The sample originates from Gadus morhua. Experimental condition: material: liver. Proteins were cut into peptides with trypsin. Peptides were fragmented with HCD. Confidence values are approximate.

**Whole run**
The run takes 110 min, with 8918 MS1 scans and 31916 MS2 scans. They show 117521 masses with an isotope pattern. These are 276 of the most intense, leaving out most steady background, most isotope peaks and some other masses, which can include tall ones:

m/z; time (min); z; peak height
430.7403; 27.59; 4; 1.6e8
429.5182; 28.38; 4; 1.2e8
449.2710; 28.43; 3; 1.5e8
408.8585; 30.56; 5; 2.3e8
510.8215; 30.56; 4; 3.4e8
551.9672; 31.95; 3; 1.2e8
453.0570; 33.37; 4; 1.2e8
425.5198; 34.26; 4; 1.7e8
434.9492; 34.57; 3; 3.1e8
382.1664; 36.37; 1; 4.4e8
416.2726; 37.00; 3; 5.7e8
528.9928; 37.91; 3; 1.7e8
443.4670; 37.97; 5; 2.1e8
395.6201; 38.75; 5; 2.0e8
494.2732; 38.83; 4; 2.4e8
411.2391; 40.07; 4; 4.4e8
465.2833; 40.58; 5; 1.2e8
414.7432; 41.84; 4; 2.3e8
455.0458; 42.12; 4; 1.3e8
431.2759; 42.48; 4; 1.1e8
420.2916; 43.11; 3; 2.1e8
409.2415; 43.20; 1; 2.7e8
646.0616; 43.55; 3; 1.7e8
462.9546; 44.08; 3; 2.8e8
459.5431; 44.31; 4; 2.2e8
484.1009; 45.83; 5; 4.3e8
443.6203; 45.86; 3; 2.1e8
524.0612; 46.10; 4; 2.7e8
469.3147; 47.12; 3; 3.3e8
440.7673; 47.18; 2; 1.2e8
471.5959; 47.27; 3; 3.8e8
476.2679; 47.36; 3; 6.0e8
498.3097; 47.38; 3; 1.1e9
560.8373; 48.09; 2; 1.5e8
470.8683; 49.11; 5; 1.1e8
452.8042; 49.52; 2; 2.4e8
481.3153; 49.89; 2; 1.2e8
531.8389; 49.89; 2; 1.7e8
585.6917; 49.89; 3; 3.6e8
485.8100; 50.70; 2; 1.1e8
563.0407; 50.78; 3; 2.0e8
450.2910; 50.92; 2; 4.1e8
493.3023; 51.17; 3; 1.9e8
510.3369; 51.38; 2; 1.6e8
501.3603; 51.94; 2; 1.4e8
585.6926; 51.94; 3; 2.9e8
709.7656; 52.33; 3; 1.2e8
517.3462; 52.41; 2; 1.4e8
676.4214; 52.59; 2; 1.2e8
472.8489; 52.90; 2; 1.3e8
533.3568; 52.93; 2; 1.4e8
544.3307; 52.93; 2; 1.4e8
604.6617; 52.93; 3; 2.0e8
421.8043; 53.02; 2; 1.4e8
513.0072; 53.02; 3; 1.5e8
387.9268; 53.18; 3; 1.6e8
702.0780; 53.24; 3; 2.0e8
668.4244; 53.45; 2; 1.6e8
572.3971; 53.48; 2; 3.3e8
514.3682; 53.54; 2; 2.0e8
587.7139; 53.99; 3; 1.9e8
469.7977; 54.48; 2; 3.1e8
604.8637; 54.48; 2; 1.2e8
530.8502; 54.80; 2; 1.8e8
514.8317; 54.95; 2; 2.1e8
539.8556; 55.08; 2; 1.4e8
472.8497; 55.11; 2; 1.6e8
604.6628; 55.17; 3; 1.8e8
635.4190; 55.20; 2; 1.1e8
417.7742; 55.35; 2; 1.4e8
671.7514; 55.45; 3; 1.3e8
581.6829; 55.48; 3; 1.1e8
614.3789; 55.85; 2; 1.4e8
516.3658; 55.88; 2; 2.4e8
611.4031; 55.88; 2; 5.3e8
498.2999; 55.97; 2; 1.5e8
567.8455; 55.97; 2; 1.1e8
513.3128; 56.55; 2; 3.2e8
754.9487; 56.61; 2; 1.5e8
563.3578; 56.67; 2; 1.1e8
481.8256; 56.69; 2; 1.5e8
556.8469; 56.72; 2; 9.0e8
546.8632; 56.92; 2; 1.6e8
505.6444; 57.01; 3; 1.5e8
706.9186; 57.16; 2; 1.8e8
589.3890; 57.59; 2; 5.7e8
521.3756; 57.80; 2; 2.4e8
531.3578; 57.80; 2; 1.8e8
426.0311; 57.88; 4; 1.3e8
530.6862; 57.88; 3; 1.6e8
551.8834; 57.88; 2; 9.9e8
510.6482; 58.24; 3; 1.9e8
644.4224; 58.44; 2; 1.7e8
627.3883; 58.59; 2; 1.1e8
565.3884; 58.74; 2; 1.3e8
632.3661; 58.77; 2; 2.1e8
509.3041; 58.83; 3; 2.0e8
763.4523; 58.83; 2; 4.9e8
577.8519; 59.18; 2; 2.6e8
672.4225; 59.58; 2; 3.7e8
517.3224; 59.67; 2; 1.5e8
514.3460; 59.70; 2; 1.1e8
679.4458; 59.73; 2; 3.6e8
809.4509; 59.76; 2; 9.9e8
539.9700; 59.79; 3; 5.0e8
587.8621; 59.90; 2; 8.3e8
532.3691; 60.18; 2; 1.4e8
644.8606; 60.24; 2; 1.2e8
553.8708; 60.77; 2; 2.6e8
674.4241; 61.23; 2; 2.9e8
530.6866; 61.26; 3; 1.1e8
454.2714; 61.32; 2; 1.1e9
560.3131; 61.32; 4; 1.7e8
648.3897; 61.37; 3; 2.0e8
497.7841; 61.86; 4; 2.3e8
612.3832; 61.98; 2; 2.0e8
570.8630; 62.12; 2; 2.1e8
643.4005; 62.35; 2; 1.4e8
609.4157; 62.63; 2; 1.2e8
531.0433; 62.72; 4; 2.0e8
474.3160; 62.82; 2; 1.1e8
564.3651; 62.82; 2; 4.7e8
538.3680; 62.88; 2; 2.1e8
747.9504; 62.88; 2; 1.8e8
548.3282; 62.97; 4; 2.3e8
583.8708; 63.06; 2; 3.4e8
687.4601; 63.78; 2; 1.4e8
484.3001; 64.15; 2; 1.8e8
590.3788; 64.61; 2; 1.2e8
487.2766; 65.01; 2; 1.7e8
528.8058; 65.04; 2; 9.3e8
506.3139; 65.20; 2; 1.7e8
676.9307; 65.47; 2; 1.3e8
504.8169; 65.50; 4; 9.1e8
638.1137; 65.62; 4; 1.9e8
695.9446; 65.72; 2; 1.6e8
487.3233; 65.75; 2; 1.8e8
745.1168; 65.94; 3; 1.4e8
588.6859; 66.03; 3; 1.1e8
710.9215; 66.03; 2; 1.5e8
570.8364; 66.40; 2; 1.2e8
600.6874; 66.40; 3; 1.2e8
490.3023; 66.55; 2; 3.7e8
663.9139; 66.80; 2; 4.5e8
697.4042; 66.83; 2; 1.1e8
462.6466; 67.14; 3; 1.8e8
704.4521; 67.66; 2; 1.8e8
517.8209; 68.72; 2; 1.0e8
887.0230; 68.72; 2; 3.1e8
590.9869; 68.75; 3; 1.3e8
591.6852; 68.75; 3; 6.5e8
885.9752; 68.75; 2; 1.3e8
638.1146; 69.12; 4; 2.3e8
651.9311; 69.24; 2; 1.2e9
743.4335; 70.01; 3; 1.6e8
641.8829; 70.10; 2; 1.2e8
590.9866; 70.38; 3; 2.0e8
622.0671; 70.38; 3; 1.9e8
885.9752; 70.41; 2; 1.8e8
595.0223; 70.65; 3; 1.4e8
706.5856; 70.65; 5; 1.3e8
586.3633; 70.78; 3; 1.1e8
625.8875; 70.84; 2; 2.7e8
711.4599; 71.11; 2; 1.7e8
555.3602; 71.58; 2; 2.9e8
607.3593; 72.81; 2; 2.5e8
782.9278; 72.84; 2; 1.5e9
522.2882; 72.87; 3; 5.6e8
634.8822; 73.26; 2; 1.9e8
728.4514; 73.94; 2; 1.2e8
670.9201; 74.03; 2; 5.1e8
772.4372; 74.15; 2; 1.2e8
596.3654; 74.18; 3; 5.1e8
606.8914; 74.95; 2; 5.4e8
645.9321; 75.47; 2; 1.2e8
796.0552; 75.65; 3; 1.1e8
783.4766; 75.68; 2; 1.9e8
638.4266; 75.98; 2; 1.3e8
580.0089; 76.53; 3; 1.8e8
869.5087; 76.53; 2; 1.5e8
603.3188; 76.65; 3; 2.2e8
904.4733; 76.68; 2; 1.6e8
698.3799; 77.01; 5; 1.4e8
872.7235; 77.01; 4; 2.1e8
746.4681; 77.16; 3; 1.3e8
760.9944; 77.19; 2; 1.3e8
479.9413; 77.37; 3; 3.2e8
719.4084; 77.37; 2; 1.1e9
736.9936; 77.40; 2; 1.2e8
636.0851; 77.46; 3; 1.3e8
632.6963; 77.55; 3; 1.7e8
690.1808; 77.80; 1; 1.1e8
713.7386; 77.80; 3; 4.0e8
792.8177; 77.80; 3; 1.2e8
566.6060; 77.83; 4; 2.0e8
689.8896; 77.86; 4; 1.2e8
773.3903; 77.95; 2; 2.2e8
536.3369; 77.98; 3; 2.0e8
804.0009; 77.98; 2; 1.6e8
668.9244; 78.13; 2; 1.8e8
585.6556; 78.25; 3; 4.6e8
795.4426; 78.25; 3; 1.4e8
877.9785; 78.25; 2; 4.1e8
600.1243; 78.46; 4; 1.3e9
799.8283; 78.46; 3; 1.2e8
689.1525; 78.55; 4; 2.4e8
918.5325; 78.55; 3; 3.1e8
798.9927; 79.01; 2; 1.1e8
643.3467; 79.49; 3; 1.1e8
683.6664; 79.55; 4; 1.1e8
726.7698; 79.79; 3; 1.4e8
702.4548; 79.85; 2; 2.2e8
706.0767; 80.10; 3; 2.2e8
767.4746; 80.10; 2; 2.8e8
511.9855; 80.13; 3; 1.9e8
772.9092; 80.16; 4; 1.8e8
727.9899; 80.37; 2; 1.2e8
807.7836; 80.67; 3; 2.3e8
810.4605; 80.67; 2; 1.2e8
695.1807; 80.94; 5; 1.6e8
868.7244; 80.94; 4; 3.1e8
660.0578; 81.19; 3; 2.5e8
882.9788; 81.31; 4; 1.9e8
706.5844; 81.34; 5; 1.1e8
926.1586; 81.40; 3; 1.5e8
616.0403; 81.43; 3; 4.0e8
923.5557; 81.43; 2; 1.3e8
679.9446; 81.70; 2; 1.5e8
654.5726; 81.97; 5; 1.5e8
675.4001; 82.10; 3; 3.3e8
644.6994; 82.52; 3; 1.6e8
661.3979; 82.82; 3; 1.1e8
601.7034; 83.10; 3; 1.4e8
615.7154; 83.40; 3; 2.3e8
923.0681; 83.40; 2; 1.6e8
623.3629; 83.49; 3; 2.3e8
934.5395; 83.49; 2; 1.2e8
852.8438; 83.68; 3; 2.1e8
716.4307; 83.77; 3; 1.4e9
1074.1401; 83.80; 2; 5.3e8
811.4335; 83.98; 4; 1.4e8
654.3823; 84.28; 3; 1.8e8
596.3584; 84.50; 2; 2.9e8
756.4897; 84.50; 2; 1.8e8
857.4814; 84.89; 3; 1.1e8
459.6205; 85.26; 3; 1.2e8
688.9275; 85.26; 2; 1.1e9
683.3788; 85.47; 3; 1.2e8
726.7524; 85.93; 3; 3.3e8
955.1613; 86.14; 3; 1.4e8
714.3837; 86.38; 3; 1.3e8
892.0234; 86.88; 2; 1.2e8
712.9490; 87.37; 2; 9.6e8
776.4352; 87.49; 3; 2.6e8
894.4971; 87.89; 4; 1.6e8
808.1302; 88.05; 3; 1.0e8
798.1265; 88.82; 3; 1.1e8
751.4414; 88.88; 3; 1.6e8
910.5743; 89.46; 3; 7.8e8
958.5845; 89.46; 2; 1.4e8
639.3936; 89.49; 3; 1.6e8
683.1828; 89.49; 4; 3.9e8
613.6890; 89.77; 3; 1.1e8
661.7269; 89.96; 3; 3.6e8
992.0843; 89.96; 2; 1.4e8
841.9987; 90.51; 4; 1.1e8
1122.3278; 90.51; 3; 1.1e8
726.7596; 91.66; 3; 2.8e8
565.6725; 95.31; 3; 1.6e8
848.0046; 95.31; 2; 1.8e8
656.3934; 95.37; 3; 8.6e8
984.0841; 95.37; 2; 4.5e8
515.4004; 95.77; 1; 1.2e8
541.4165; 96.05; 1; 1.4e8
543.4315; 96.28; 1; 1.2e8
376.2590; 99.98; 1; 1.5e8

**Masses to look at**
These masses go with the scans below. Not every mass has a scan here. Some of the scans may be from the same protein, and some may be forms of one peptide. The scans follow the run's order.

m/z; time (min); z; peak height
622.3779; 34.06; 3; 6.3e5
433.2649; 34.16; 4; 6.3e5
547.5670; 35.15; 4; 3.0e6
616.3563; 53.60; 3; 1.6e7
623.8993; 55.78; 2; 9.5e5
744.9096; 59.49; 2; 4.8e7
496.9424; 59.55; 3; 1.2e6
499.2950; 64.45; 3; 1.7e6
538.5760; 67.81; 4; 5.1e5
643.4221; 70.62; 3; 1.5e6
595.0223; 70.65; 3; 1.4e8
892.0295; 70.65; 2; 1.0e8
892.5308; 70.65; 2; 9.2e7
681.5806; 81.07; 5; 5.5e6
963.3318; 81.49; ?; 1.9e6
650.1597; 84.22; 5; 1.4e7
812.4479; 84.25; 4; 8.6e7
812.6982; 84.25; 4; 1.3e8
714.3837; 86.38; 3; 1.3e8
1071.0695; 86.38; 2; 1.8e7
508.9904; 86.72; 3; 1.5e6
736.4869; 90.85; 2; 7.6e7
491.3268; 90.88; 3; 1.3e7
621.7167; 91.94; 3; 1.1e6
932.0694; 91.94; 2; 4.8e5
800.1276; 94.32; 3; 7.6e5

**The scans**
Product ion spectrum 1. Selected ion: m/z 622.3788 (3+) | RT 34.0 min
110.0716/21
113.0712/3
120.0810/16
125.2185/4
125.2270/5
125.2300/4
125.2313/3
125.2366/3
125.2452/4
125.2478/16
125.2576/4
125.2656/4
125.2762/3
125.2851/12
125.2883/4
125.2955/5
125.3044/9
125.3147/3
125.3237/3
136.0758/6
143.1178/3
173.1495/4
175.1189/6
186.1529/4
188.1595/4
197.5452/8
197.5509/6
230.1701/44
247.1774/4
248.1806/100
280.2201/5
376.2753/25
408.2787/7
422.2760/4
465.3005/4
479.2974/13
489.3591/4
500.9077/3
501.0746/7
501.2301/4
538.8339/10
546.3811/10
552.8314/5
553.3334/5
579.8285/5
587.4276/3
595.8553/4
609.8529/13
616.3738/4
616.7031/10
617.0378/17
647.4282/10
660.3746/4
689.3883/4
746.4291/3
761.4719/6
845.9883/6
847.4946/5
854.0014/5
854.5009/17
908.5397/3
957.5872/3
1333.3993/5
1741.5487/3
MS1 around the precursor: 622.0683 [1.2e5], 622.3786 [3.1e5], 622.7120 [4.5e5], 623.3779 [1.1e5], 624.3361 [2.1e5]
Peak assignments: immonium F = 120.0810, tag ion = 230.1701, y1 = 376.2753, b3++ = 422.2760, b4++ = 479.2974, y2 = 489.3591, y3 = 546.3811, b5++ = 552.8314, b5++ M+1 = 553.3334, b1 = 587.4276, b6++ = 609.8529, prec-H2O+++ = 616.3738, prec-NH3+++ = 616.7031, prec-NH3+++ M+1 = 617.0378, y4 = 647.4282, b7++ = 660.3746, y5 = 761.4719, y6 = 908.5397, b4 = 957.5872
Likeliest peptide: [TMT6plex]-K[TMT6plex]QQNFNTGIK[TMT6plex] (99%)

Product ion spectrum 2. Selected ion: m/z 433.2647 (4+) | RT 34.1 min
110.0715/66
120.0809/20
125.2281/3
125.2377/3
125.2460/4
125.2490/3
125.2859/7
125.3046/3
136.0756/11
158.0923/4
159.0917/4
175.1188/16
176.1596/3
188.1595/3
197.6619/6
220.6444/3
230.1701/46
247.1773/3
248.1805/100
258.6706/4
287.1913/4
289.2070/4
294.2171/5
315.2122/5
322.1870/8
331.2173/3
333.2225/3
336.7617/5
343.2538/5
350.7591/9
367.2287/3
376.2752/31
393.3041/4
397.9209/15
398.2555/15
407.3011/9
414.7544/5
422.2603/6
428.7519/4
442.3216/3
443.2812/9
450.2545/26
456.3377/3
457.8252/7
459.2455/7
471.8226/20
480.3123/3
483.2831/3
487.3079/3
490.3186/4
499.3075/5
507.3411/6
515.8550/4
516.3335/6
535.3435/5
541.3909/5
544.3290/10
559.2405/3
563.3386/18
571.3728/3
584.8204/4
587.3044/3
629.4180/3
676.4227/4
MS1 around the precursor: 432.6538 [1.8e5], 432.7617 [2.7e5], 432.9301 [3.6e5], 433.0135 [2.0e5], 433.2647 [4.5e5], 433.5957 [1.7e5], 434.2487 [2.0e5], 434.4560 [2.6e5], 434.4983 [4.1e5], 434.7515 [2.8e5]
Peak assignments: immonium H = 110.0715, immonium F = 120.0809, y1-NH3 = 158.0923, y1 = 175.1188, tag ion = 230.1701, b1++ = 294.2171, y2 = 322.1870, b2++ = 350.7591, b3++ = 407.3011, y3 = 459.2455, b4++ = 471.8226, b5++ = 507.3411, b6++ = 571.3728, y4 = 587.3044
Likeliest peptide: [TMT6plex]-K[TMT6plex]LLEAQQHFR selected as M+2 (99%)

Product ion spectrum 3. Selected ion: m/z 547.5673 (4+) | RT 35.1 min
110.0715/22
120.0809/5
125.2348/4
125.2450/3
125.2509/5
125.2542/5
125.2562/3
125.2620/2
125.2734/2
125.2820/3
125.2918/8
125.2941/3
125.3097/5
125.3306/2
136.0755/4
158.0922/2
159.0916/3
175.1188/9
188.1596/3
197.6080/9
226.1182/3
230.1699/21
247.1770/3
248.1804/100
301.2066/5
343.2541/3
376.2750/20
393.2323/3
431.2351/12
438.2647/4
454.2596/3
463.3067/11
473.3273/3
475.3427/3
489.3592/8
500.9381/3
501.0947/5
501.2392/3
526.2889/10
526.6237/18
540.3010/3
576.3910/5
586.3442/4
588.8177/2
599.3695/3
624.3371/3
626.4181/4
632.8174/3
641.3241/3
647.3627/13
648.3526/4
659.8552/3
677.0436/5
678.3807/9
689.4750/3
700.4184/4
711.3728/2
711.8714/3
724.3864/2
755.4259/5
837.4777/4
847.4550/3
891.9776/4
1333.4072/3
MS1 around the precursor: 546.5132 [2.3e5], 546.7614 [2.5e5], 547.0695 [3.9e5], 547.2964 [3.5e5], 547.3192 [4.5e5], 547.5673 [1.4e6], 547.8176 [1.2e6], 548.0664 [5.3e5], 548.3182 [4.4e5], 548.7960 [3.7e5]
Peak assignments: immonium H = 110.0715, tag ion = 230.1699, b1 = 343.2541, y1 = 376.2750, y2 = 489.3592, b8++ = 588.8177, b3 = 599.3695, b9++ = 624.3371, y3 = 626.4181, b10++ = 659.8552, b4 = 700.4184, b5 = 837.4777
Likeliest peptide: [TMT6plex]-LQQTHPQNAAQ[Deamidated]IHLK[TMT6plex] selected as M+1 (80%); else [TMT6plex]-LQQTHPQNAAQIHLK[TMT6plex] selected as M+2 (5%)

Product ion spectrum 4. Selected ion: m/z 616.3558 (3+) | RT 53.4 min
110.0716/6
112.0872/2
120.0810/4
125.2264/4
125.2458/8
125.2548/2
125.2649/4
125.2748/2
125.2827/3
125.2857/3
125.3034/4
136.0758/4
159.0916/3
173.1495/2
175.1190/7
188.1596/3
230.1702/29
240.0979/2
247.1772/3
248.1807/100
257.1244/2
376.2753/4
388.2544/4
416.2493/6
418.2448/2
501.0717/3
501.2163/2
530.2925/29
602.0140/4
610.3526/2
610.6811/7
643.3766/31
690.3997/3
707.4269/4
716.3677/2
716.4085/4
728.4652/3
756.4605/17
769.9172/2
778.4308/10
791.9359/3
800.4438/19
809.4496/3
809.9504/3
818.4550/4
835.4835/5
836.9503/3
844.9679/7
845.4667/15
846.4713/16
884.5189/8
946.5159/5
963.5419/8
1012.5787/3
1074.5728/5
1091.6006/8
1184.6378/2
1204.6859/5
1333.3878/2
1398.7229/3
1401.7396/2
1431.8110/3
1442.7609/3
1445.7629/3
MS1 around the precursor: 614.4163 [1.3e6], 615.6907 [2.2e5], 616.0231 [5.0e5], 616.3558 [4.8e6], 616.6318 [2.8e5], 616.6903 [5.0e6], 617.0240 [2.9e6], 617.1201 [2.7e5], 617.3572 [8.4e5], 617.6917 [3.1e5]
Peak assignments: nothing assigned
Likeliest peptide: none found

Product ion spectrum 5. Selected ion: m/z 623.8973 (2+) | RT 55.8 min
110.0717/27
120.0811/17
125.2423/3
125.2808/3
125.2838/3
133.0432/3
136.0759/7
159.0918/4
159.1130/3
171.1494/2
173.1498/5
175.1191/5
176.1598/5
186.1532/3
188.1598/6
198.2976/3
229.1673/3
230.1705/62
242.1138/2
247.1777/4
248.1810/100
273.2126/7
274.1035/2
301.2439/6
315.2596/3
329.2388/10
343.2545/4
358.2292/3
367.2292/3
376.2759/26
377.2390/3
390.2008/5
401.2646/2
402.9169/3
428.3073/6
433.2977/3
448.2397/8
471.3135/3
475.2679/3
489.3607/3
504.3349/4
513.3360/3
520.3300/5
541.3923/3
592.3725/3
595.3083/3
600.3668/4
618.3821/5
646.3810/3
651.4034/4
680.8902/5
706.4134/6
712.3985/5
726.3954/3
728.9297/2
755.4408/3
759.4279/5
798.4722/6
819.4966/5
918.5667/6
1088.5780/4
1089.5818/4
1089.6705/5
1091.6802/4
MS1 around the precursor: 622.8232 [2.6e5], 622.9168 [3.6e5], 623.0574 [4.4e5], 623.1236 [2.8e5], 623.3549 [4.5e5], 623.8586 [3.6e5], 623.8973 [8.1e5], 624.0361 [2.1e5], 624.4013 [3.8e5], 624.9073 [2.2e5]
Peak assignments: immonium C(cam) = 133.0432, tag ion = 230.1705, a1 = 301.2439, b1 = 329.2388, y1 = 376.2759, b2 = 428.3073, y2 = 489.3607, b3 = 541.3923, y4 = 706.4134, y5 = 819.4966, y6 = 918.5667
Likeliest peptide: [TMT6plex]-VVLGC[Carbamidomethyl]IK[TMT6plex] (70%)

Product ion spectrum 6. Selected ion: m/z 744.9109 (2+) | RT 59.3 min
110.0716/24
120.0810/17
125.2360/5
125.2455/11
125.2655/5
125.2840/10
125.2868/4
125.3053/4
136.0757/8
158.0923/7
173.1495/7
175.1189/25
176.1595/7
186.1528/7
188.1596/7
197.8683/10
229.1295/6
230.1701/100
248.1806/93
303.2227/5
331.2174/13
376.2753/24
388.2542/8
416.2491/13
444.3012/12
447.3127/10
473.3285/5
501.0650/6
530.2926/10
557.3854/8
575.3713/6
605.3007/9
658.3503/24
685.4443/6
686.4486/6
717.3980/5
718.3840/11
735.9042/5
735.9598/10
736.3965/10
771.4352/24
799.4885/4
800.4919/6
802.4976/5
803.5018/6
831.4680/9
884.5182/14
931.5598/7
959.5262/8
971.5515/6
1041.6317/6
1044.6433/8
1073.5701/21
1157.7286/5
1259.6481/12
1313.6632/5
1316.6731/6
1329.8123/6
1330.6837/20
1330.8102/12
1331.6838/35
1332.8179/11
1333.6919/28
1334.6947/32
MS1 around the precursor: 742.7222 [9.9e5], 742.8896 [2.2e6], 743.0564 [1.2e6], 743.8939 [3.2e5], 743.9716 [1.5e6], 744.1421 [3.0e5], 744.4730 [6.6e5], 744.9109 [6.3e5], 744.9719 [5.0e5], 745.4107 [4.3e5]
Peak assignments: y1-NH3 = 158.0923, y1 = 175.1189, y2-NH3 = 229.1295, tag ion = 230.1701, a1 = 388.2542, b1 = 416.2491, b2 = 530.2926, y6 = 605.3007, b3 = 658.3503, y7 = 718.3840, prec-H2O++ = 735.9042, prec-NH3++ = 736.3965, b4 = 771.4352, y8 = 831.4680, b5 = 884.5182, y9 = 959.5262, b6 = 971.5515, y10 = 1073.5701
Likeliest peptide: [TMT6plex]-WNQLLSNSAAR (99%)

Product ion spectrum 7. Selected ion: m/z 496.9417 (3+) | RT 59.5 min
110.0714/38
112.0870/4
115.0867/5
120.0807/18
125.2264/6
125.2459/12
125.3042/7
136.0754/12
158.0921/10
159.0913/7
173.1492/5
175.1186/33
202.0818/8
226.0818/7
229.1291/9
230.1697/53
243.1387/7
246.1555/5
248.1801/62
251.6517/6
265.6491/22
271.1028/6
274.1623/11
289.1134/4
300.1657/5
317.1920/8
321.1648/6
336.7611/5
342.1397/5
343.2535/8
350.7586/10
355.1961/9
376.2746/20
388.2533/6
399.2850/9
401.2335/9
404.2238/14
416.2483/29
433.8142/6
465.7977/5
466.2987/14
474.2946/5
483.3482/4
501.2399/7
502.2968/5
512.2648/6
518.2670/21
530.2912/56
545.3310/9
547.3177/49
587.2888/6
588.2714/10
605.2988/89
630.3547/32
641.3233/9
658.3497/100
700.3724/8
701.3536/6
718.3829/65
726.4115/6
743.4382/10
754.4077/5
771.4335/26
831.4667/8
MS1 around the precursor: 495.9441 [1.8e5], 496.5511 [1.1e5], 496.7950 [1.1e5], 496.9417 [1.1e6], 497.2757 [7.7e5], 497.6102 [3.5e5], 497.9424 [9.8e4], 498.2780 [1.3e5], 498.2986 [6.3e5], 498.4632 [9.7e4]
Same neutral mass as scan 6, at another charge and at about the same time. The peaks in common include that scan's b1, b2, b3, b4, y1, y6, y7 and y8.
Peak assignments: immonium R-NH3 = 112.0870, y1-NH3 = 158.0921, immonium W = 159.0913, y1 = 175.1186, int. SN = 202.0818, y2-NH3 = 229.1291, tag ion = 230.1697, y2 = 246.1555, int. SNS-H2O = 271.1028, int. SNS = 289.1134, y3-NH3 = 300.1657, y3 = 317.1920, a1 = 388.2533, y4 = 404.2238, b1 = 416.2483, y5-NH3 = 501.2399, a2 = 502.2968, y5 = 518.2670, b2 = 530.2912, y6-H2O = 587.2888, y6-NH3 = 588.2714, y6 = 605.2988, a3 = 630.3547, b3-NH3 = 641.3233, b3 = 658.3497, y7-H2O = 700.3724, y7-NH3 = 701.3536, y7 = 718.3829, a4 = 743.4382, b4-NH3 = 754.4077, b4 = 771.4335, y8 = 831.4667
Likeliest peptide: [TMT6plex]-WNQLLSNSAAR (99%)

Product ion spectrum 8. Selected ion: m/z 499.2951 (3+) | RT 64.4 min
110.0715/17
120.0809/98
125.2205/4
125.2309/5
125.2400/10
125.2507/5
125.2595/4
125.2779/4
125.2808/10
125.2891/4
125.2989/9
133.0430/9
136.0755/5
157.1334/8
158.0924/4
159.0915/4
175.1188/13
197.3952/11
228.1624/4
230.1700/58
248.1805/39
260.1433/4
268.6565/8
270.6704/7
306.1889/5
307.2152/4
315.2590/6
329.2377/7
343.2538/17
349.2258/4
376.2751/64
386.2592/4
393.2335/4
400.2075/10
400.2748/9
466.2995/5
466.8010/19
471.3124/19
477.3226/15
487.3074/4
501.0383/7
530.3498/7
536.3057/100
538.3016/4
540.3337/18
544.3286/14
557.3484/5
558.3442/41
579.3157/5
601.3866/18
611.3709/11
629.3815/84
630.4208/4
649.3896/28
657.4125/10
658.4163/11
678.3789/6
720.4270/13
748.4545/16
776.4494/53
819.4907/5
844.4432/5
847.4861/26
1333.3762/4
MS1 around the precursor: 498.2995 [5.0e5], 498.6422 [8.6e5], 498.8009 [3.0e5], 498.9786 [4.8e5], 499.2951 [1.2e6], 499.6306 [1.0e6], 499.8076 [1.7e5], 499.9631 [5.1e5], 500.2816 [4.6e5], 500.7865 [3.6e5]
Peak assignments: immonium F = 120.0809, immonium C(cam) = 133.0430, tag ion = 230.1700, y2-NH3++ = 260.1433, y2++ = 268.6565, a1 = 315.2590, b1 = 343.2538, y1 = 376.2751, b2 = 471.3124, a3 = 530.3498, y2 = 536.3057, b3-H2O = 540.3337, b3 = 558.3442, a4 = 601.3866, b4-H2O = 611.3709, b4 = 629.3815, y3 = 649.3896, y4 = 720.4270, a5 = 748.4545, b5 = 776.4494, a6 = 819.4907, b6 = 847.4861
Likeliest peptide: [TMT6plex]-LQSAFALC[Carbamidomethyl]K[TMT6plex] (99%)

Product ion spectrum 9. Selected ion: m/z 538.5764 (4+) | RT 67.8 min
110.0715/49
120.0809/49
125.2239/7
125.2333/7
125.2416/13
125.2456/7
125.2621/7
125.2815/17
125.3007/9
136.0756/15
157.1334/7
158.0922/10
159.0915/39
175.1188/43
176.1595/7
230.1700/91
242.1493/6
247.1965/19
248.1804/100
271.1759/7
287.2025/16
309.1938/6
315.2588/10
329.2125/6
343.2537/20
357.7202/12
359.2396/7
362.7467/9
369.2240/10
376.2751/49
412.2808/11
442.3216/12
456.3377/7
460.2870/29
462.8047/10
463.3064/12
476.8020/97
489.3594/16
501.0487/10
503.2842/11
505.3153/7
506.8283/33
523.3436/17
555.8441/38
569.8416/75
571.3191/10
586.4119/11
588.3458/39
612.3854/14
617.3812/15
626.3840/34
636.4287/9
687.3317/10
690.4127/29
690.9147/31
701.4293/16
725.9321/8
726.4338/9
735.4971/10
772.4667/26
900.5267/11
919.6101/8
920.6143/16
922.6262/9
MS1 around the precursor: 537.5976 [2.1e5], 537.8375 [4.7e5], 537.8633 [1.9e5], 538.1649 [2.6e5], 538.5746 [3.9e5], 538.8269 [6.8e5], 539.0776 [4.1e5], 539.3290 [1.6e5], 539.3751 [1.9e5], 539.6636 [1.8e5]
Peak assignments: immonium H = 110.0715, y1-NH3 = 158.0922, immonium W = 159.0915, y1 = 175.1188, tag ion = 230.1700, int. IQ = 242.1493, y2-NH3 = 271.1759, y3 = 359.2396, b2++ = 362.7467, b3++ = 412.2808, y4 = 460.2870, b4++ = 476.8020, b5++ = 569.8416, y5-NH3 = 571.3191, y5 = 588.3458, b6-H2O++ = 617.3812, b6++ = 626.3840, b7++ = 690.4127, b7++ M+1 = 690.9147, y6 = 701.4293, b8++ = 725.9321, b8++ M+1 = 726.4338, y7 = 772.4667, y8 = 900.5267
Likeliest peptide: [TMT6plex]-HK[TMT6plex]VEWIQALQTALR (99%)

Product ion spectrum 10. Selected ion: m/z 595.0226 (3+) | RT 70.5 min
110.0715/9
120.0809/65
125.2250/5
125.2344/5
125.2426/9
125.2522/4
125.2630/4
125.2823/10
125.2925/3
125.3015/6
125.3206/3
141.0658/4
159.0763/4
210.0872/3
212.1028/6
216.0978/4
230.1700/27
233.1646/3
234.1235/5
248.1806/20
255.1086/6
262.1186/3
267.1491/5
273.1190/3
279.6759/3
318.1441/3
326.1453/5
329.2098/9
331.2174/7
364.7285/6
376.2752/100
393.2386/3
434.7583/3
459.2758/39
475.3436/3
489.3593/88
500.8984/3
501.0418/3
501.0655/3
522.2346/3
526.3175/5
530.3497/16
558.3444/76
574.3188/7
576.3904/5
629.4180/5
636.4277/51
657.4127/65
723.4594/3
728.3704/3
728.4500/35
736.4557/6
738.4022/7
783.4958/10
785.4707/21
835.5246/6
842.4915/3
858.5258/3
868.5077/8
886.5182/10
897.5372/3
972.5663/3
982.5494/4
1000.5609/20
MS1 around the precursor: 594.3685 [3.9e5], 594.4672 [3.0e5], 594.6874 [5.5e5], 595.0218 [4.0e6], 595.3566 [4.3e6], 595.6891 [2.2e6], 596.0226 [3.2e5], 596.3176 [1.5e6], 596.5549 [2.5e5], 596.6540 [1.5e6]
Peak assignments: immonium F = 120.0809, int. GT-H2O = 141.0658, int. GT = 159.0763, int. TN = 216.0978, tag ion = 230.1700, int. NF-CO = 234.1235, int. GTN-H2O = 255.1086, int. NF = 262.1186, int. GTN = 273.1190, b1 = 331.2174, y1 = 376.2752, b2 = 459.2758, y2 = 489.3593, a3 = 530.3497, b3 = 558.3444, a4 = 629.4180, y3 = 636.4277, b4 = 657.4127, b5 = 728.4500, y4 = 783.4958, b6 = 785.4707, a7 = 858.5258, b7-H2O = 868.5077, b7 = 886.5182, y5 = 897.5372, a8 = 972.5663, b8-H2O = 982.5494, b8 = 1000.5609
Likeliest peptide: [TMT6plex]-TQVVAGTNFFIK[TMT6plex] (99%)

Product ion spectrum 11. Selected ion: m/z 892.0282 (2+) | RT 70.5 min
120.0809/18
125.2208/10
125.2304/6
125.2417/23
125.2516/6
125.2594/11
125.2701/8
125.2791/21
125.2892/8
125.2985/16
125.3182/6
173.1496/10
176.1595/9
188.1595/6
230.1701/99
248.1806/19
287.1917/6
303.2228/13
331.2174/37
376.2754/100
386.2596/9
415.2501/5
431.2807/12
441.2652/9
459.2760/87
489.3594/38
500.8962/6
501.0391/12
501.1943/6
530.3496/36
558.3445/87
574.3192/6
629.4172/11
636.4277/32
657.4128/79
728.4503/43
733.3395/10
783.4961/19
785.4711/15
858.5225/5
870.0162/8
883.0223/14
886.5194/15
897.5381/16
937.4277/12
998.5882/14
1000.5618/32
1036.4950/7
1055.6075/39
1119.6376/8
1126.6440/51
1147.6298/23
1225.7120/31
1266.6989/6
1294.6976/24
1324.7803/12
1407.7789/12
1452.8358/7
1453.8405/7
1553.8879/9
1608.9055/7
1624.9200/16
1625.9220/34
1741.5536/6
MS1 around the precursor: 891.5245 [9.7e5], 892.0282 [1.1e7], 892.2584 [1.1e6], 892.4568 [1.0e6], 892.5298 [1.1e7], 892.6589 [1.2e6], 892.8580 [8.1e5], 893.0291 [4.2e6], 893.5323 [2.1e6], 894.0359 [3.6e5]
The same neutral mass as scan 10, in a different charge state and at about the same time. Recurring here: scan 10's b6, b7, b8, y1, y2, y3, y4 and y5.
Peak assignments: immonium F = 120.0809, tag ion = 230.1701, a1 = 303.2228, b1 = 331.2174, y1 = 376.2754, a2 = 431.2807, b2-H2O = 441.2652, b2 = 459.2760, y2 = 489.3594, a3 = 530.3496, b3 = 558.3445, a4 = 629.4172, y3 = 636.4277, b4 = 657.4128, b5 = 728.4503, y4 = 783.4961, b6 = 785.4711, a7 = 858.5225, prec-H2O++ = 883.0223, b7 = 886.5194, y5 = 897.5381, y6 = 998.5882, b8 = 1000.5618, y7 = 1055.6075, a9 = 1119.6376, y8 = 1126.6440, b9 = 1147.6298, y9 = 1225.7120, a10 = 1266.6989, b10 = 1294.6976, y10 = 1324.7803, b11 = 1407.7789, y11 = 1452.8358, y11 M+1 = 1453.8405
Likeliest peptide: [TMT6plex]-TQVVAGTNFFIK[TMT6plex] (99%)

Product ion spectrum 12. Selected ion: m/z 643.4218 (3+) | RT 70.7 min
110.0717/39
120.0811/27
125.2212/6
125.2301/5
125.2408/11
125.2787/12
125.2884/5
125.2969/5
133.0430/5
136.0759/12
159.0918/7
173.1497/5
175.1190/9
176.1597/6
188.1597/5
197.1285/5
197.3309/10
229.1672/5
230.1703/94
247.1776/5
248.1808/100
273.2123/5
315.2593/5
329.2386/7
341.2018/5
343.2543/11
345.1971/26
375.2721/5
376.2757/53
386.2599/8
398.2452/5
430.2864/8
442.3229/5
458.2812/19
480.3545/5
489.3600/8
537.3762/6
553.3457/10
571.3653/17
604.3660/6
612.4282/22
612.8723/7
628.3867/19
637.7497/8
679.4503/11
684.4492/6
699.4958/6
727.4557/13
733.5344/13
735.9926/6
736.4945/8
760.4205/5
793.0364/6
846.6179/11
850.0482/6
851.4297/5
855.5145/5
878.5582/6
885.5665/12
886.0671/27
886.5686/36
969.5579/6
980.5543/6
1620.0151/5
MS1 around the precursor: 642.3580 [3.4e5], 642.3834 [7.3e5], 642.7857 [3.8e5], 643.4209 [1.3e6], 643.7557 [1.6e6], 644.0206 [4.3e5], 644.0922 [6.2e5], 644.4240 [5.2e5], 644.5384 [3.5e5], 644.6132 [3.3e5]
Peak assignments: tag ion = 230.1703, b1 = 345.1971, y1 = 376.2757, a2 = 430.2864, b2 = 458.2812, y4++ = 480.3545, y5++ = 537.3762, b3 = 571.3653, b4 = 628.3867, prec-NH3+++ = 637.7497, y8++ = 679.4503, b5 = 727.4557, y2 = 733.5344, y9++ = 735.9926, y9++ M+1 = 736.4945, y3 = 846.6179, b6 = 855.5145, b7 = 969.5579
Likeliest peptide: [TMT6plex]-DLIGVQNLLK[TMT6plex]K[TMT6plex] (99%)

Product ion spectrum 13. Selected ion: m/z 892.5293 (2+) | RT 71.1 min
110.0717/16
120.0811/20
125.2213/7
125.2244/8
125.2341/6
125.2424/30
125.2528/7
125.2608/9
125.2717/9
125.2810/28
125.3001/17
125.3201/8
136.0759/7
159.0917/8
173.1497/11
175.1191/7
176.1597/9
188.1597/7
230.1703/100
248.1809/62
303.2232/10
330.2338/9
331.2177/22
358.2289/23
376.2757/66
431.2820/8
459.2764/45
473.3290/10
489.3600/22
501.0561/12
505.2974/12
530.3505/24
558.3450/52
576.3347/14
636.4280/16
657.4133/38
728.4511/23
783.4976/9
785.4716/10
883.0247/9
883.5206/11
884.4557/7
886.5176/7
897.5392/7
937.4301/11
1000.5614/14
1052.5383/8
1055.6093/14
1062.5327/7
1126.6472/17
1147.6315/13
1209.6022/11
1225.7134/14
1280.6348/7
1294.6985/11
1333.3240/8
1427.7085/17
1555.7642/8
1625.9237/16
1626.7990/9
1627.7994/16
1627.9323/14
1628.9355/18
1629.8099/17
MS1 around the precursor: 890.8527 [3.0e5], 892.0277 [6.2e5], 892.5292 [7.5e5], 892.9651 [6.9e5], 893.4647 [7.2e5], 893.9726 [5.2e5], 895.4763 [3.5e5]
Peak assignments: immonium F = 120.0811, tag ion = 230.1703, a1 = 303.2232, b1 = 331.2177, y1 = 376.2757, a2 = 431.2820, b2 = 459.2764, y2 = 489.3600, a3 = 530.3505, b3 = 558.3450, y3 = 636.4280, b4 = 657.4133, b5 = 728.4511, y4 = 783.4976, b6 = 785.4716, prec-H2O++ = 883.0247, prec-NH3++ = 883.5206, b7 = 886.5176, y5 = 897.5392, b8 = 1000.5614, y7 = 1055.6093, y8 = 1126.6472, b9 = 1147.6315, y9 = 1225.7134, b10 = 1294.6985
Likeliest peptide: [TMT6plex]-TQVVAGTNFFIK[TMT6plex] selected as M+1 (99%)

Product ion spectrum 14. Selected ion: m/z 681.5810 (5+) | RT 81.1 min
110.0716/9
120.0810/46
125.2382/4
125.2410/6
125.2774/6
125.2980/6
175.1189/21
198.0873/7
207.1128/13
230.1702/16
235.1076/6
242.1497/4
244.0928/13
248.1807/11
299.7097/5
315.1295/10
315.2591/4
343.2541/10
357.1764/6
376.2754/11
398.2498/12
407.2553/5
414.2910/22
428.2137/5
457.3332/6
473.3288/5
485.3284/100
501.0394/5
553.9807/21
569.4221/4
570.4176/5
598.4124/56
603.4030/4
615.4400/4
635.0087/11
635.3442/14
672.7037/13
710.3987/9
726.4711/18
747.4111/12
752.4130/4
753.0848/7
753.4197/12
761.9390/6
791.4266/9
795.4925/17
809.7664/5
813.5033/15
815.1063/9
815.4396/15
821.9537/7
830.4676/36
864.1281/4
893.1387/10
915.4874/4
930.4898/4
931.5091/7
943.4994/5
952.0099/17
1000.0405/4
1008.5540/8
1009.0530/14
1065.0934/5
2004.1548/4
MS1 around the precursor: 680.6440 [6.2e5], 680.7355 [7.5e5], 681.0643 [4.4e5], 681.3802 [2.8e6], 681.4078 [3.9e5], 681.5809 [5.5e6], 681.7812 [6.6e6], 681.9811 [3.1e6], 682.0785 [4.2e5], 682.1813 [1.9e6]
Peak assignments: immonium H = 110.0716, immonium F = 120.0810, y1 = 175.1189, int. SF-CO = 207.1128, tag ion = 230.1702, int. SF = 235.1076, int. LQ = 242.1497, int. DQ = 244.0928, int. ADQ = 315.1295, a1 = 315.2591, b1 = 343.2541, int. DQL = 357.1764, b2 = 414.2910, int. ADQL = 428.2137, a3 = 457.3332, b3 = 485.3284, y11+++ = 553.9807, a4 = 570.4176, b4 = 598.4124, y14+++ = 635.0087, y14+++ M+1 = 635.3442, y15+++ = 672.7037, y16+++ = 710.3987, b5 = 726.4711, y17+++ = 753.0848, y10-NH3++ = 753.4197, y10++ = 761.9390, y18+++ = 791.4266, b6-H2O = 795.4925, b6 = 813.5033, y19+++ = 815.1063, y19+++ M+1 = 815.4396, y11-NH3++ = 821.9537, y11++ = 830.4676, y20+++ = 864.1281, y21+++ = 893.1387, y7 = 931.5091, y14-NH3++ = 943.4994, y14++ = 952.0099, y15-NH3++ = 1000.0405, y15++ = 1008.5540, y15++ M+1 = 1009.0530, y16++ = 1065.0934
Likeliest peptide: [TMT6plex]-IAALQSFADQLIGADHYAK[TMT6plex]PEIFNRR selected as M+1 (98%)

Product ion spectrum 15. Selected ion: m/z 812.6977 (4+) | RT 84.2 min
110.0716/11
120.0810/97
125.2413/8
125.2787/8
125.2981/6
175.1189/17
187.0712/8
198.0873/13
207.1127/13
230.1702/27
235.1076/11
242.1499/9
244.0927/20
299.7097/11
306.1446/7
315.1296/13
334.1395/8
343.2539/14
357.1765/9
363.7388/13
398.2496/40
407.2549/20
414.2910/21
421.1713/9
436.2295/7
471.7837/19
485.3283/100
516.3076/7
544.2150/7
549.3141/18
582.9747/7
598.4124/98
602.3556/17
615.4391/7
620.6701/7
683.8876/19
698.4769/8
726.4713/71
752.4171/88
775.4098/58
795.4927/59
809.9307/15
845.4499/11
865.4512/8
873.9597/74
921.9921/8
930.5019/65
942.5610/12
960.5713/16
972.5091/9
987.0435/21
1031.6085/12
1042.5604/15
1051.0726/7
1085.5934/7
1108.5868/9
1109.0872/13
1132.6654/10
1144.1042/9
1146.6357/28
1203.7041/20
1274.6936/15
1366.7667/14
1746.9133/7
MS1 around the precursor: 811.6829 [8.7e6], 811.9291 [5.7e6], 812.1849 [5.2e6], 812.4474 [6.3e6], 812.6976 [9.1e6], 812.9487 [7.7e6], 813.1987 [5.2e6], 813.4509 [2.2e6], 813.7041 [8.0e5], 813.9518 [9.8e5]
Peak assignments: immonium H = 110.0716, immonium F = 120.0810, y1 = 175.1189, int. AD = 187.0712, int. SF-CO = 207.1127, tag ion = 230.1702, int. SF = 235.1076, int. LQ = 242.1499, int. DQ = 244.0927, int. SFA = 306.1446, int. ADQ = 315.1296, int. FAD = 334.1395, b1 = 343.2539, int. DQL = 357.1765, b2 = 414.2910, int. SFAD = 421.1713, y3 = 436.2295, b3 = 485.3283, y4 = 549.3141, y13+++ = 582.9747, b4 = 598.4124, y8++ = 602.3556, y14+++ = 620.6701, y9++ = 683.8876, a5 = 698.4769, b5 = 726.4713, y10++ = 752.4171, y6 = 775.4098, b6-H2O = 795.4927, y11++ = 809.9307, y12++ = 845.4499, y13-NH3++ = 865.4512, y13++ = 873.9597, y14-NH3++ = 921.9921, y14++ = 930.5019, b7-H2O = 942.5610, b7 = 960.5713, y15++ = 987.0435, b8 = 1031.6085, y16-NH3++ = 1042.5604, y16++ = 1051.0726, y17++ = 1108.5868, y17++ M+1 = 1109.0872, y7 = 1132.6654, y18++ = 1144.1042, b9 = 1146.6357, y8 = 1203.7041, b10 = 1274.6936, y9 = 1366.7667, y13 = 1746.9133
Likeliest peptide: [TMT6plex]-IAALQSFADQLIGADHYAK[TMT6plex]PEIFNR selected as M+1 (99%)

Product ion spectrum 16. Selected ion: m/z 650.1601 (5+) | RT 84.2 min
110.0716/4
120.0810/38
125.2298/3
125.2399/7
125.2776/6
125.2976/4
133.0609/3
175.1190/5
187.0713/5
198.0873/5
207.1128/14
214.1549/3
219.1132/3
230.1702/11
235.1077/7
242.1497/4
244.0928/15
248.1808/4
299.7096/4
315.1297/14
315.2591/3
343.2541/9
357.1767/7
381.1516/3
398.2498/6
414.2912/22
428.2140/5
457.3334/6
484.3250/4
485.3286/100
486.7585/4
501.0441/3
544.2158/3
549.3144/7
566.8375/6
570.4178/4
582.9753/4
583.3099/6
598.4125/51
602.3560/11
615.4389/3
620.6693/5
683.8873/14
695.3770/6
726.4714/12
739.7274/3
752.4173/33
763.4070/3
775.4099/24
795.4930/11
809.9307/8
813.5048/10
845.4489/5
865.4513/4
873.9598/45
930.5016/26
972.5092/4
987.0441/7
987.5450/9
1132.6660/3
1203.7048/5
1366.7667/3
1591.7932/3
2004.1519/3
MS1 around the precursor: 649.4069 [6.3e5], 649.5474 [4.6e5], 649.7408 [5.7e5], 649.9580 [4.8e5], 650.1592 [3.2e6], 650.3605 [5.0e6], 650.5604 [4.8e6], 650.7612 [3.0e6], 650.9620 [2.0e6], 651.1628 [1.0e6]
Peak assignments: immonium H = 110.0716, immonium F = 120.0810, y1 = 175.1190, int. AD = 187.0713, int. SF-CO = 207.1128, int. LQ-CO = 214.1549, int. FA = 219.1132, tag ion = 230.1702, int. SF = 235.1077, int. LQ = 242.1497, int. DQ = 244.0928, int. ADQ = 315.1297, a1 = 315.2591, b1 = 343.2541, int. DQL = 357.1767, int. GADH = 381.1516, b2 = 414.2912, int. ADQL = 428.2140, a3 = 457.3334, b3 = 485.3286, y4 = 549.3144, y7++ = 566.8375, a4 = 570.4178, y13+++ = 582.9753, y13+++ M+1 = 583.3099, b4 = 598.4125, y8++ = 602.3560, y14+++ = 620.6693, y9++ = 683.8873, b5 = 726.4714, y10++ = 752.4173, y6 = 775.4099, b6-H2O = 795.4930, y11++ = 809.9307, b6 = 813.5048, y12++ = 845.4489, y13-NH3++ = 865.4513, y13++ = 873.9598, y14++ = 930.5016, y15++ = 987.0441, y15++ M+1 = 987.5450, y7 = 1132.6660, y8 = 1203.7048, y9 = 1366.7667
Likeliest peptide: [TMT6plex]-IAALQSFADQLIGADHYAK[TMT6plex]PEIFNR (99%)

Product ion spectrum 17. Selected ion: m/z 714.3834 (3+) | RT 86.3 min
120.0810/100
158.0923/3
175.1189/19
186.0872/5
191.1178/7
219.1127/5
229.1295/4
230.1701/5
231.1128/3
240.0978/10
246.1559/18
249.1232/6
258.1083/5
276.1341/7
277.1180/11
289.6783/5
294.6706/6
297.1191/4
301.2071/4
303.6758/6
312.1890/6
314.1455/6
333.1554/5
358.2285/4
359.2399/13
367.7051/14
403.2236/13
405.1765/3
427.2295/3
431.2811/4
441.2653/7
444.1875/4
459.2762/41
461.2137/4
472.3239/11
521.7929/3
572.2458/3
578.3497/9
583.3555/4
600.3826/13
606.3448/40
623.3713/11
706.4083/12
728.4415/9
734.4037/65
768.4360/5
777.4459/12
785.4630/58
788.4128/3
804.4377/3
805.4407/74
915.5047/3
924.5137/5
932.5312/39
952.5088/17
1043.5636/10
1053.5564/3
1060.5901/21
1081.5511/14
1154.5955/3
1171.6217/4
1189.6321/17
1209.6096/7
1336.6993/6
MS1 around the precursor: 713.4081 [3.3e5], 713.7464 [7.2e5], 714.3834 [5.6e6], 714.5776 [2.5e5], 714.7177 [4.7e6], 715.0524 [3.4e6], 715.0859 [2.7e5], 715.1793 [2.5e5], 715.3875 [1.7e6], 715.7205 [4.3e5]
Peak assignments: immonium F = 120.0810, y1-NH3 = 158.0923, y1 = 175.1189, int. GQ = 186.0872, int. AF-CO = 191.1178, int. AF = 219.1127, y2-NH3 = 229.1295, tag ion = 230.1701, int. TF-H2O = 231.1128, int. EQ-H2O = 240.0978, y2 = 246.1559, int. TF = 249.1232, int. EQ = 258.1083, int. FQ = 276.1341, int. FE = 277.1180, b1 = 301.2071, int. GQQ = 314.1455, int. QFG = 333.1554, b2 = 358.2285, y3 = 359.2399, int. FEQ = 405.1765, int. GQQL = 427.2295, a3 = 431.2811, b3-H2O = 441.2653, b3 = 459.2762, int. QFGQ = 461.2137, y4 = 472.3239, a4 = 578.3497, y5-NH3 = 583.3555, y5 = 600.3826, b4 = 606.3448, a5 = 706.4083, y6 = 728.4415, b5 = 734.4037, y7-NH3 = 768.4360, a6 = 777.4459, y7 = 785.4630, b6-NH3 = 788.4128, b6 = 805.4407, y8-NH3 = 915.5047, a7 = 924.5137, y8 = 932.5312, b7 = 952.5088, y9-NH3 = 1043.5636, a8 = 1053.5564, y9 = 1060.5901, b8 = 1081.5511, y10-H2O = 1171.6217, y10 = 1189.6321, b9 = 1209.6096, y11 = 1336.6993
Likeliest peptide: [TMT6plex]-AGTFQAFEQFGQQLLAR (99%)

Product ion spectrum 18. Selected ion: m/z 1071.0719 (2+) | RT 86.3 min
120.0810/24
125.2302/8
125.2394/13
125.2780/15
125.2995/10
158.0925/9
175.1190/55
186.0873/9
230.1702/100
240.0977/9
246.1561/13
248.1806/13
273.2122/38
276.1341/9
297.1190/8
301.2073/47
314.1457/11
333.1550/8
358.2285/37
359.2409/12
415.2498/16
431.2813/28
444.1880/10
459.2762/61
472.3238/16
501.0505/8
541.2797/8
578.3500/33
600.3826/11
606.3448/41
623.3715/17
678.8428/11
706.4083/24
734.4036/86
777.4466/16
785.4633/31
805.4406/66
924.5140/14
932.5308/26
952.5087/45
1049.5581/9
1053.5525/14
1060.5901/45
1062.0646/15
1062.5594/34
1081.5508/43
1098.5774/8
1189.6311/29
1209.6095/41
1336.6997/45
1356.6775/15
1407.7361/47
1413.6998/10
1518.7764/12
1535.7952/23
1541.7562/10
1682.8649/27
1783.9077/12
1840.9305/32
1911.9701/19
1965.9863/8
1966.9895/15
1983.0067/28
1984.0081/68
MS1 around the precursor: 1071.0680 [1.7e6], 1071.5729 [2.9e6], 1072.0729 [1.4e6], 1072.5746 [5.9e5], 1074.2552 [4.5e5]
Same neutral mass as scan 17, in a different charge state and at about the same time. Recurring here: that scan's y3, y4, y5, y7, y8, y9, y10 and y11.
Peak assignments: immonium F = 120.0810, y1-NH3 = 158.0925, y1 = 175.1190, int. GQ = 186.0873, tag ion = 230.1702, y2 = 246.1561, a1 = 273.2122, int. FQ = 276.1341, b1 = 301.2073, int. GQQ = 314.1457, int. QFG = 333.1550, b2 = 358.2285, y3 = 359.2409, a3 = 431.2813, b3 = 459.2762, y4 = 472.3238, a4 = 578.3500, y5 = 600.3826, b4 = 606.3448, a5 = 706.4083, b5 = 734.4036, a6 = 777.4466, y7 = 785.4633, b6 = 805.4406, a7 = 924.5140, y8 = 932.5308, b7 = 952.5087, a8 = 1053.5525, y9 = 1060.5901, prec-H2O++ = 1062.0646, prec-NH3++ = 1062.5594, b8 = 1081.5508, y10 = 1189.6311, b9 = 1209.6095, y11 = 1336.6997, b10 = 1356.6775, y12 = 1407.7361, b11 = 1413.6998, y13-NH3 = 1518.7764, y13 = 1535.7952, b12 = 1541.7562, y14 = 1682.8649, y15 = 1783.9077, y16 = 1840.9305
Likeliest peptide: [TMT6plex]-AGTFQAFEQFGQQLLAR (99%)

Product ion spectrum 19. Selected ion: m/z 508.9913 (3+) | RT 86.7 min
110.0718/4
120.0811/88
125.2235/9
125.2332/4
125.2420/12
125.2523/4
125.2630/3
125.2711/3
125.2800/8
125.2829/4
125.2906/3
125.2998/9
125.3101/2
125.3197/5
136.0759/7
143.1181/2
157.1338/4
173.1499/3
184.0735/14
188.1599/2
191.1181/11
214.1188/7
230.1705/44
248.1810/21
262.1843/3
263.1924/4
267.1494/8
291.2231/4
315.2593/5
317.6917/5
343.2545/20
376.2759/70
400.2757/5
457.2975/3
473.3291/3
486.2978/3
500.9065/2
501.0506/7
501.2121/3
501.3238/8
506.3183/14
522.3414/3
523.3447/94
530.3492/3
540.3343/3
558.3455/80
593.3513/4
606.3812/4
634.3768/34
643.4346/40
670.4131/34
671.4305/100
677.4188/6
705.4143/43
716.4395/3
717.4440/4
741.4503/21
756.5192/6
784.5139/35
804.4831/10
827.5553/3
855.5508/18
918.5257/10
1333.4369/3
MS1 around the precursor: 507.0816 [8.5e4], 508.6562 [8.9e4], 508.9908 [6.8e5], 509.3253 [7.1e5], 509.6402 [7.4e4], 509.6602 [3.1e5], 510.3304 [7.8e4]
Peak assignments: immonium F = 120.0811, tag ion = 230.1705, a1 = 315.2593, b1 = 343.2545, y1 = 376.2759, b2 = 400.2757, a3 = 473.3291, b3 = 501.3238, y2-NH3 = 506.3183, y2 = 523.3447, a4 = 530.3492, b4-H2O = 540.3343, b4 = 558.3455, a5 = 643.4346, y3 = 670.4131, b5 = 671.4305, y4 = 741.4503, a6 = 756.5192, b6 = 784.5139, a7 = 827.5553, b7 = 855.5508
Likeliest peptide: [TMT6plex]-LGTGLLAFFK[TMT6plex] (99%)

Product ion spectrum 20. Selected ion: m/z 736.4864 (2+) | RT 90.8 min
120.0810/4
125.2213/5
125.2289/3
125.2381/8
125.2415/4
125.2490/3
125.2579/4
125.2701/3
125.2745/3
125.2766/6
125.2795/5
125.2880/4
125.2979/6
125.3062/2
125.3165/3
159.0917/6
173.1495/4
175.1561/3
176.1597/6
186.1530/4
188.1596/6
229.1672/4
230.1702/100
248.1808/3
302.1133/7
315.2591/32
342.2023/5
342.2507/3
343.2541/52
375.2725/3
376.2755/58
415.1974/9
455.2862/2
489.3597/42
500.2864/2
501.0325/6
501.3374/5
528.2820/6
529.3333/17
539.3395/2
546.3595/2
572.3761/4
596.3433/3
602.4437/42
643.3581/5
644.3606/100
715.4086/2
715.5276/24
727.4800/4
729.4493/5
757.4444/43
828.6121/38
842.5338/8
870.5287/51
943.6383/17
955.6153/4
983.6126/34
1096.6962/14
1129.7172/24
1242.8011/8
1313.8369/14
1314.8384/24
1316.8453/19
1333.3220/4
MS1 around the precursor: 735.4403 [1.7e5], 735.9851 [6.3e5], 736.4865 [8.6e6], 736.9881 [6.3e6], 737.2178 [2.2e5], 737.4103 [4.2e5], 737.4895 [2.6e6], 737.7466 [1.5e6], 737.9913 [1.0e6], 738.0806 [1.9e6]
Peak assignments: immonium W = 159.0917, tag ion = 230.1702, int. WD = 302.1133, a1 = 315.2591, int. DLL = 342.2023, b1 = 343.2541, y1 = 376.2755, int. WDL = 415.1974, int. DLLL = 455.2862, y2 = 489.3597, a2 = 501.3374, int. WDLL = 528.2820, b2 = 529.3333, y3 = 602.4437, b3 = 644.3606, y4 = 715.5276, prec-H2O++ = 727.4800, a4 = 729.4493, b4 = 757.4444, y5 = 828.6121, a5 = 842.5338, b5 = 870.5287, y6 = 943.6383, a6 = 955.6153, b6 = 983.6126, b7 = 1096.6962, y7 = 1129.7172
Likeliest peptide: [TMT6plex]-LWDLLLLK[TMT6plex] (99%)

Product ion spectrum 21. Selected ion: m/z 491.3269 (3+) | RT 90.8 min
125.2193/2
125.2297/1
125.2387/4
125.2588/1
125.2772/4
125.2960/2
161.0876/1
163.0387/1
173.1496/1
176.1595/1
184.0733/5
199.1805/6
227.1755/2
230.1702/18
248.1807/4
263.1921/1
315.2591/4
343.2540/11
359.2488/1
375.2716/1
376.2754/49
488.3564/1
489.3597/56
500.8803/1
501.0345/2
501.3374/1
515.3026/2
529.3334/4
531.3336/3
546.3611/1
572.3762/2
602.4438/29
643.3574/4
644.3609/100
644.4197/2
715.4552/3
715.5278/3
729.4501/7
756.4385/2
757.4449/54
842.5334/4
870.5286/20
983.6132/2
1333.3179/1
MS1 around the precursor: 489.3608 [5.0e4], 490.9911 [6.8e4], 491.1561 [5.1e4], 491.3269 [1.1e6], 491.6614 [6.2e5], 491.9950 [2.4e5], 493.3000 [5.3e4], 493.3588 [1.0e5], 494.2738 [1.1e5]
Same neutral mass as scan 20, in a different charge state and at about the same time. Recurring here: that scan's b3, b4, b5, b6, y1, y2, y3 and y4.
Peak assignments: int. LL-CO = 199.1805, int. LL = 227.1755, tag ion = 230.1702, a1 = 315.2591, b1 = 343.2540, y1-NH3 = 359.2488, y1 = 376.2754, y2 = 489.3597, a2 = 501.3374, b2 = 529.3334, y3 = 602.4438, b3 = 644.3609, y4 = 715.5278, a4 = 729.4501, b4 = 757.4449, a5 = 842.5334, b5 = 870.5286, b6 = 983.6132
Likeliest peptide: [TMT6plex]-LWDLLLLK[TMT6plex] (99%)

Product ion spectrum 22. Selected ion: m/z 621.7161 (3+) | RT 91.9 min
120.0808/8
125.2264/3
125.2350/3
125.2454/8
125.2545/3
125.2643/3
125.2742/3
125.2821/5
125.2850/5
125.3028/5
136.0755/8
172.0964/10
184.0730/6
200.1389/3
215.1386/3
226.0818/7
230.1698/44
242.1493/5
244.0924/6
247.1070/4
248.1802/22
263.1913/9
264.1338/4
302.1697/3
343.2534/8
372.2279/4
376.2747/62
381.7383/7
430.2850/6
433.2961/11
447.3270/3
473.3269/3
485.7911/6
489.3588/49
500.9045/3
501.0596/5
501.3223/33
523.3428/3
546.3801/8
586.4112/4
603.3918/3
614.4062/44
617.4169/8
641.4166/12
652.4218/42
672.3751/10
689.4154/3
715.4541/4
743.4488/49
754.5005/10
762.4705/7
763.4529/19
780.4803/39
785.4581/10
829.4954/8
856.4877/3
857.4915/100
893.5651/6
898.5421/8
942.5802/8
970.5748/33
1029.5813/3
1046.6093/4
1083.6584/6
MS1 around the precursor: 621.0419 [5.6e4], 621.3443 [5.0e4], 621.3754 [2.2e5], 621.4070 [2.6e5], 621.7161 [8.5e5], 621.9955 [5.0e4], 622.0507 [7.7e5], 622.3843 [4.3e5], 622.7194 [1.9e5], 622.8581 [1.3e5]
Peak assignments: immonium Y = 136.0755, int. EN-H2O = 226.0818, tag ion = 230.1698, int. IQ = 242.1493, int. EN = 244.0924, b1 = 343.2534, y1 = 376.2747, b2 = 430.2850, a3 = 473.3269, y2 = 489.3588, b3 = 501.3223, a4 = 586.4112, b4 = 614.4062, y3 = 652.4218, a5 = 715.4541, b5 = 743.4488, y4-H2O = 762.4705, y4-NH3 = 763.4529, y4 = 780.4803, a6 = 829.4954, b6 = 857.4915, y5 = 893.5651, a7 = 942.5802, b7 = 970.5748, b8 = 1083.6584
Likeliest peptide: [TMT6plex]-LSAIENLIQYLK[TMT6plex] (99%)

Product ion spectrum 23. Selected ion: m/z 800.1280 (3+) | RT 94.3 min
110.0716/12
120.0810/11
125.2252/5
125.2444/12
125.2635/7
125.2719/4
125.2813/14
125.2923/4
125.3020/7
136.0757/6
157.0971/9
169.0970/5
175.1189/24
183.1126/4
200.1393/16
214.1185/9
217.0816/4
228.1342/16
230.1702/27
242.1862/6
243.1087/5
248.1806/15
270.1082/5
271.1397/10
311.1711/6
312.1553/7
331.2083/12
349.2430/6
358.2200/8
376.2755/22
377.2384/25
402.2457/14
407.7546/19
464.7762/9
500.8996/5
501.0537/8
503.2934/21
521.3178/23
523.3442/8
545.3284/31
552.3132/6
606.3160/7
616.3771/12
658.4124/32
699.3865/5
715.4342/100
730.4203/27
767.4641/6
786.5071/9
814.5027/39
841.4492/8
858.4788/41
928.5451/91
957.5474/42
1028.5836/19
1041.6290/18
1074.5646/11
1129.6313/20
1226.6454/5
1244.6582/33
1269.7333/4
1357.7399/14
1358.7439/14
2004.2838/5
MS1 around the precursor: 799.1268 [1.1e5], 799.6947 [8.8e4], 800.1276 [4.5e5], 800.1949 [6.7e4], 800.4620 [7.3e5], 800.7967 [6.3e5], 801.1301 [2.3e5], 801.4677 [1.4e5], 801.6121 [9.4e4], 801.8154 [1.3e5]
Peak assignments: immonium F = 120.0810, int. GV = 157.0971, int. PA = 169.0970, y1 = 175.1189, int. NI-CO = 200.1393, int. VN = 214.1185, int. DT = 217.0816, int. NI = 228.1342, tag ion = 230.1702, int. QN = 243.1087, int. GVN = 271.1397, y3 = 331.2083, a1 = 349.2430, b1 = 377.2384, y4 = 402.2457, y5 = 503.2934, b3 = 545.3284, int. PALGVN = 552.3132, y6 = 616.3771, b4 = 658.4124, b5 = 715.4342, y7 = 730.4203, a6 = 786.5071, b6 = 814.5027, y8-NH3 = 841.4492, y8 = 858.4788, b7 = 928.5451, y9 = 957.5474, y10 = 1028.5836, b8 = 1041.6290, y11 = 1129.6313, y12-H2O = 1226.6454, y12 = 1244.6582, b10 = 1269.7333, y13 = 1357.7399, y13 M+1 = 1358.7439
Likeliest peptide: [TMT6plex]-FPALGVNILDTAVQNITAGVR (99%)

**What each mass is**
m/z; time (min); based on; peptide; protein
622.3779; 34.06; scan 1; [TMT6plex]-K[TMT6plex]QQNFNTGIK[TMT6plex]; SPTAN1
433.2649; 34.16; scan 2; [TMT6plex]-K[TMT6plex]LLEAQQHFR selected as M+2; SPTAN1
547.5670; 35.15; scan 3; [TMT6plex]-LQQTHPQNAAQ[Deamidated]IHLK[TMT6plex] selected as M+1 (uncertain); SPTAN1
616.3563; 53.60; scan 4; not assigned; -
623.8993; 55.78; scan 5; [TMT6plex]-VVLGC[Carbamidomethyl]IK[TMT6plex] (uncertain); Myb-binding protein 1A (A0A8C5B3Q9), if the peptide is right
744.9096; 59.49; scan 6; [TMT6plex]-WNQLLSNSAAR; SPTAN1
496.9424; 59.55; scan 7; [TMT6plex]-WNQLLSNSAAR; SPTAN1
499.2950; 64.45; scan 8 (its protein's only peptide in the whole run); [TMT6plex]-LQSAFALC[Carbamidomethyl]K[TMT6plex]; dpp7 (rests on one peptide)
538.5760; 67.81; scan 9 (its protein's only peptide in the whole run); [TMT6plex]-HK[TMT6plex]VEWIQALQTALR; PH domain-containing protein (A0A8C4ZAS7) (rests on one peptide)
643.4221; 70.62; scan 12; [TMT6plex]-DLIGVQNLLK[TMT6plex]K[TMT6plex]; SPTAN1
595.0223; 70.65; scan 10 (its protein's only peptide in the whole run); [TMT6plex]-TQVVAGTNFFIK[TMT6plex]; Cystatin-B (A0A8C5AL62) (rests on one peptide)
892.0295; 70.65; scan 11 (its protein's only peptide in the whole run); [TMT6plex]-TQVVAGTNFFIK[TMT6plex]; Cystatin-B (A0A8C5AL62) (rests on one peptide)
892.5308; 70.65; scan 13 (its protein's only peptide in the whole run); [TMT6plex]-TQVVAGTNFFIK[TMT6plex] selected as M+1; Cystatin-B (A0A8C5AL62) (rests on one peptide)
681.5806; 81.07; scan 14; [TMT6plex]-IAALQSFADQLIGADHYAK[TMT6plex]PEIFNRR selected as M+1; SPTAN1
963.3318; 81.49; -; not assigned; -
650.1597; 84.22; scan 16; [TMT6plex]-IAALQSFADQLIGADHYAK[TMT6plex]PEIFNR; SPTAN1
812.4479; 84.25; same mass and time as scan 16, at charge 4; [TMT6plex]-IAALQSFADQLIGADHYAK[TMT6plex]PEIFNR; SPTAN1
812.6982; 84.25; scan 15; [TMT6plex]-IAALQSFADQLIGADHYAK[TMT6plex]PEIFNR selected as M+1; SPTAN1
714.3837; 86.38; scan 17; [TMT6plex]-AGTFQAFEQFGQQLLAR; SPTAN1
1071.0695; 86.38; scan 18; [TMT6plex]-AGTFQAFEQFGQQLLAR; SPTAN1
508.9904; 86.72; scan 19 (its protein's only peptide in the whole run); [TMT6plex]-LGTGLLAFFK[TMT6plex]; Calpain 5a (A0A8C5FV36) (rests on one peptide)
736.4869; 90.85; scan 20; [TMT6plex]-LWDLLLLK[TMT6plex]; SPTAN1
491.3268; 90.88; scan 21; [TMT6plex]-LWDLLLLK[TMT6plex]; SPTAN1
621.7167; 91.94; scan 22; [TMT6plex]-LSAIENLIQYLK[TMT6plex]; Myb-binding protein 1A (A0A8C5B3Q9)
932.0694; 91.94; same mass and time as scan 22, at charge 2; [TMT6plex]-LSAIENLIQYLK[TMT6plex]; Myb-binding protein 1A (A0A8C5B3Q9)
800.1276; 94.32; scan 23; [TMT6plex]-FPALGVNILDTAVQNITAGVR; Myb-binding protein 1A (A0A8C5B3Q9)

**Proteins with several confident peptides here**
- Scans 1, 2, 3, 6, 7, 12, 14, 15, 16, 17, 18, 20 and 21: 9 peptides of Spectrin alpha, non-erythrocytic 1 (SPTAN1, A0A8C5BI23). These scans cover residues 130-137, 321-335, 815-825, 1375-1391, 1484-1509, 1647-1656, 2053-2063 and 2066-2075 of its 2481 residues.
- Scans 22 and 23: 2 peptides of Myb-binding protein 1A (A0A8C5B3Q9). These scans cover residues 47-58 and 936-956 of its 1177 residues. Scan 5 may belong here too.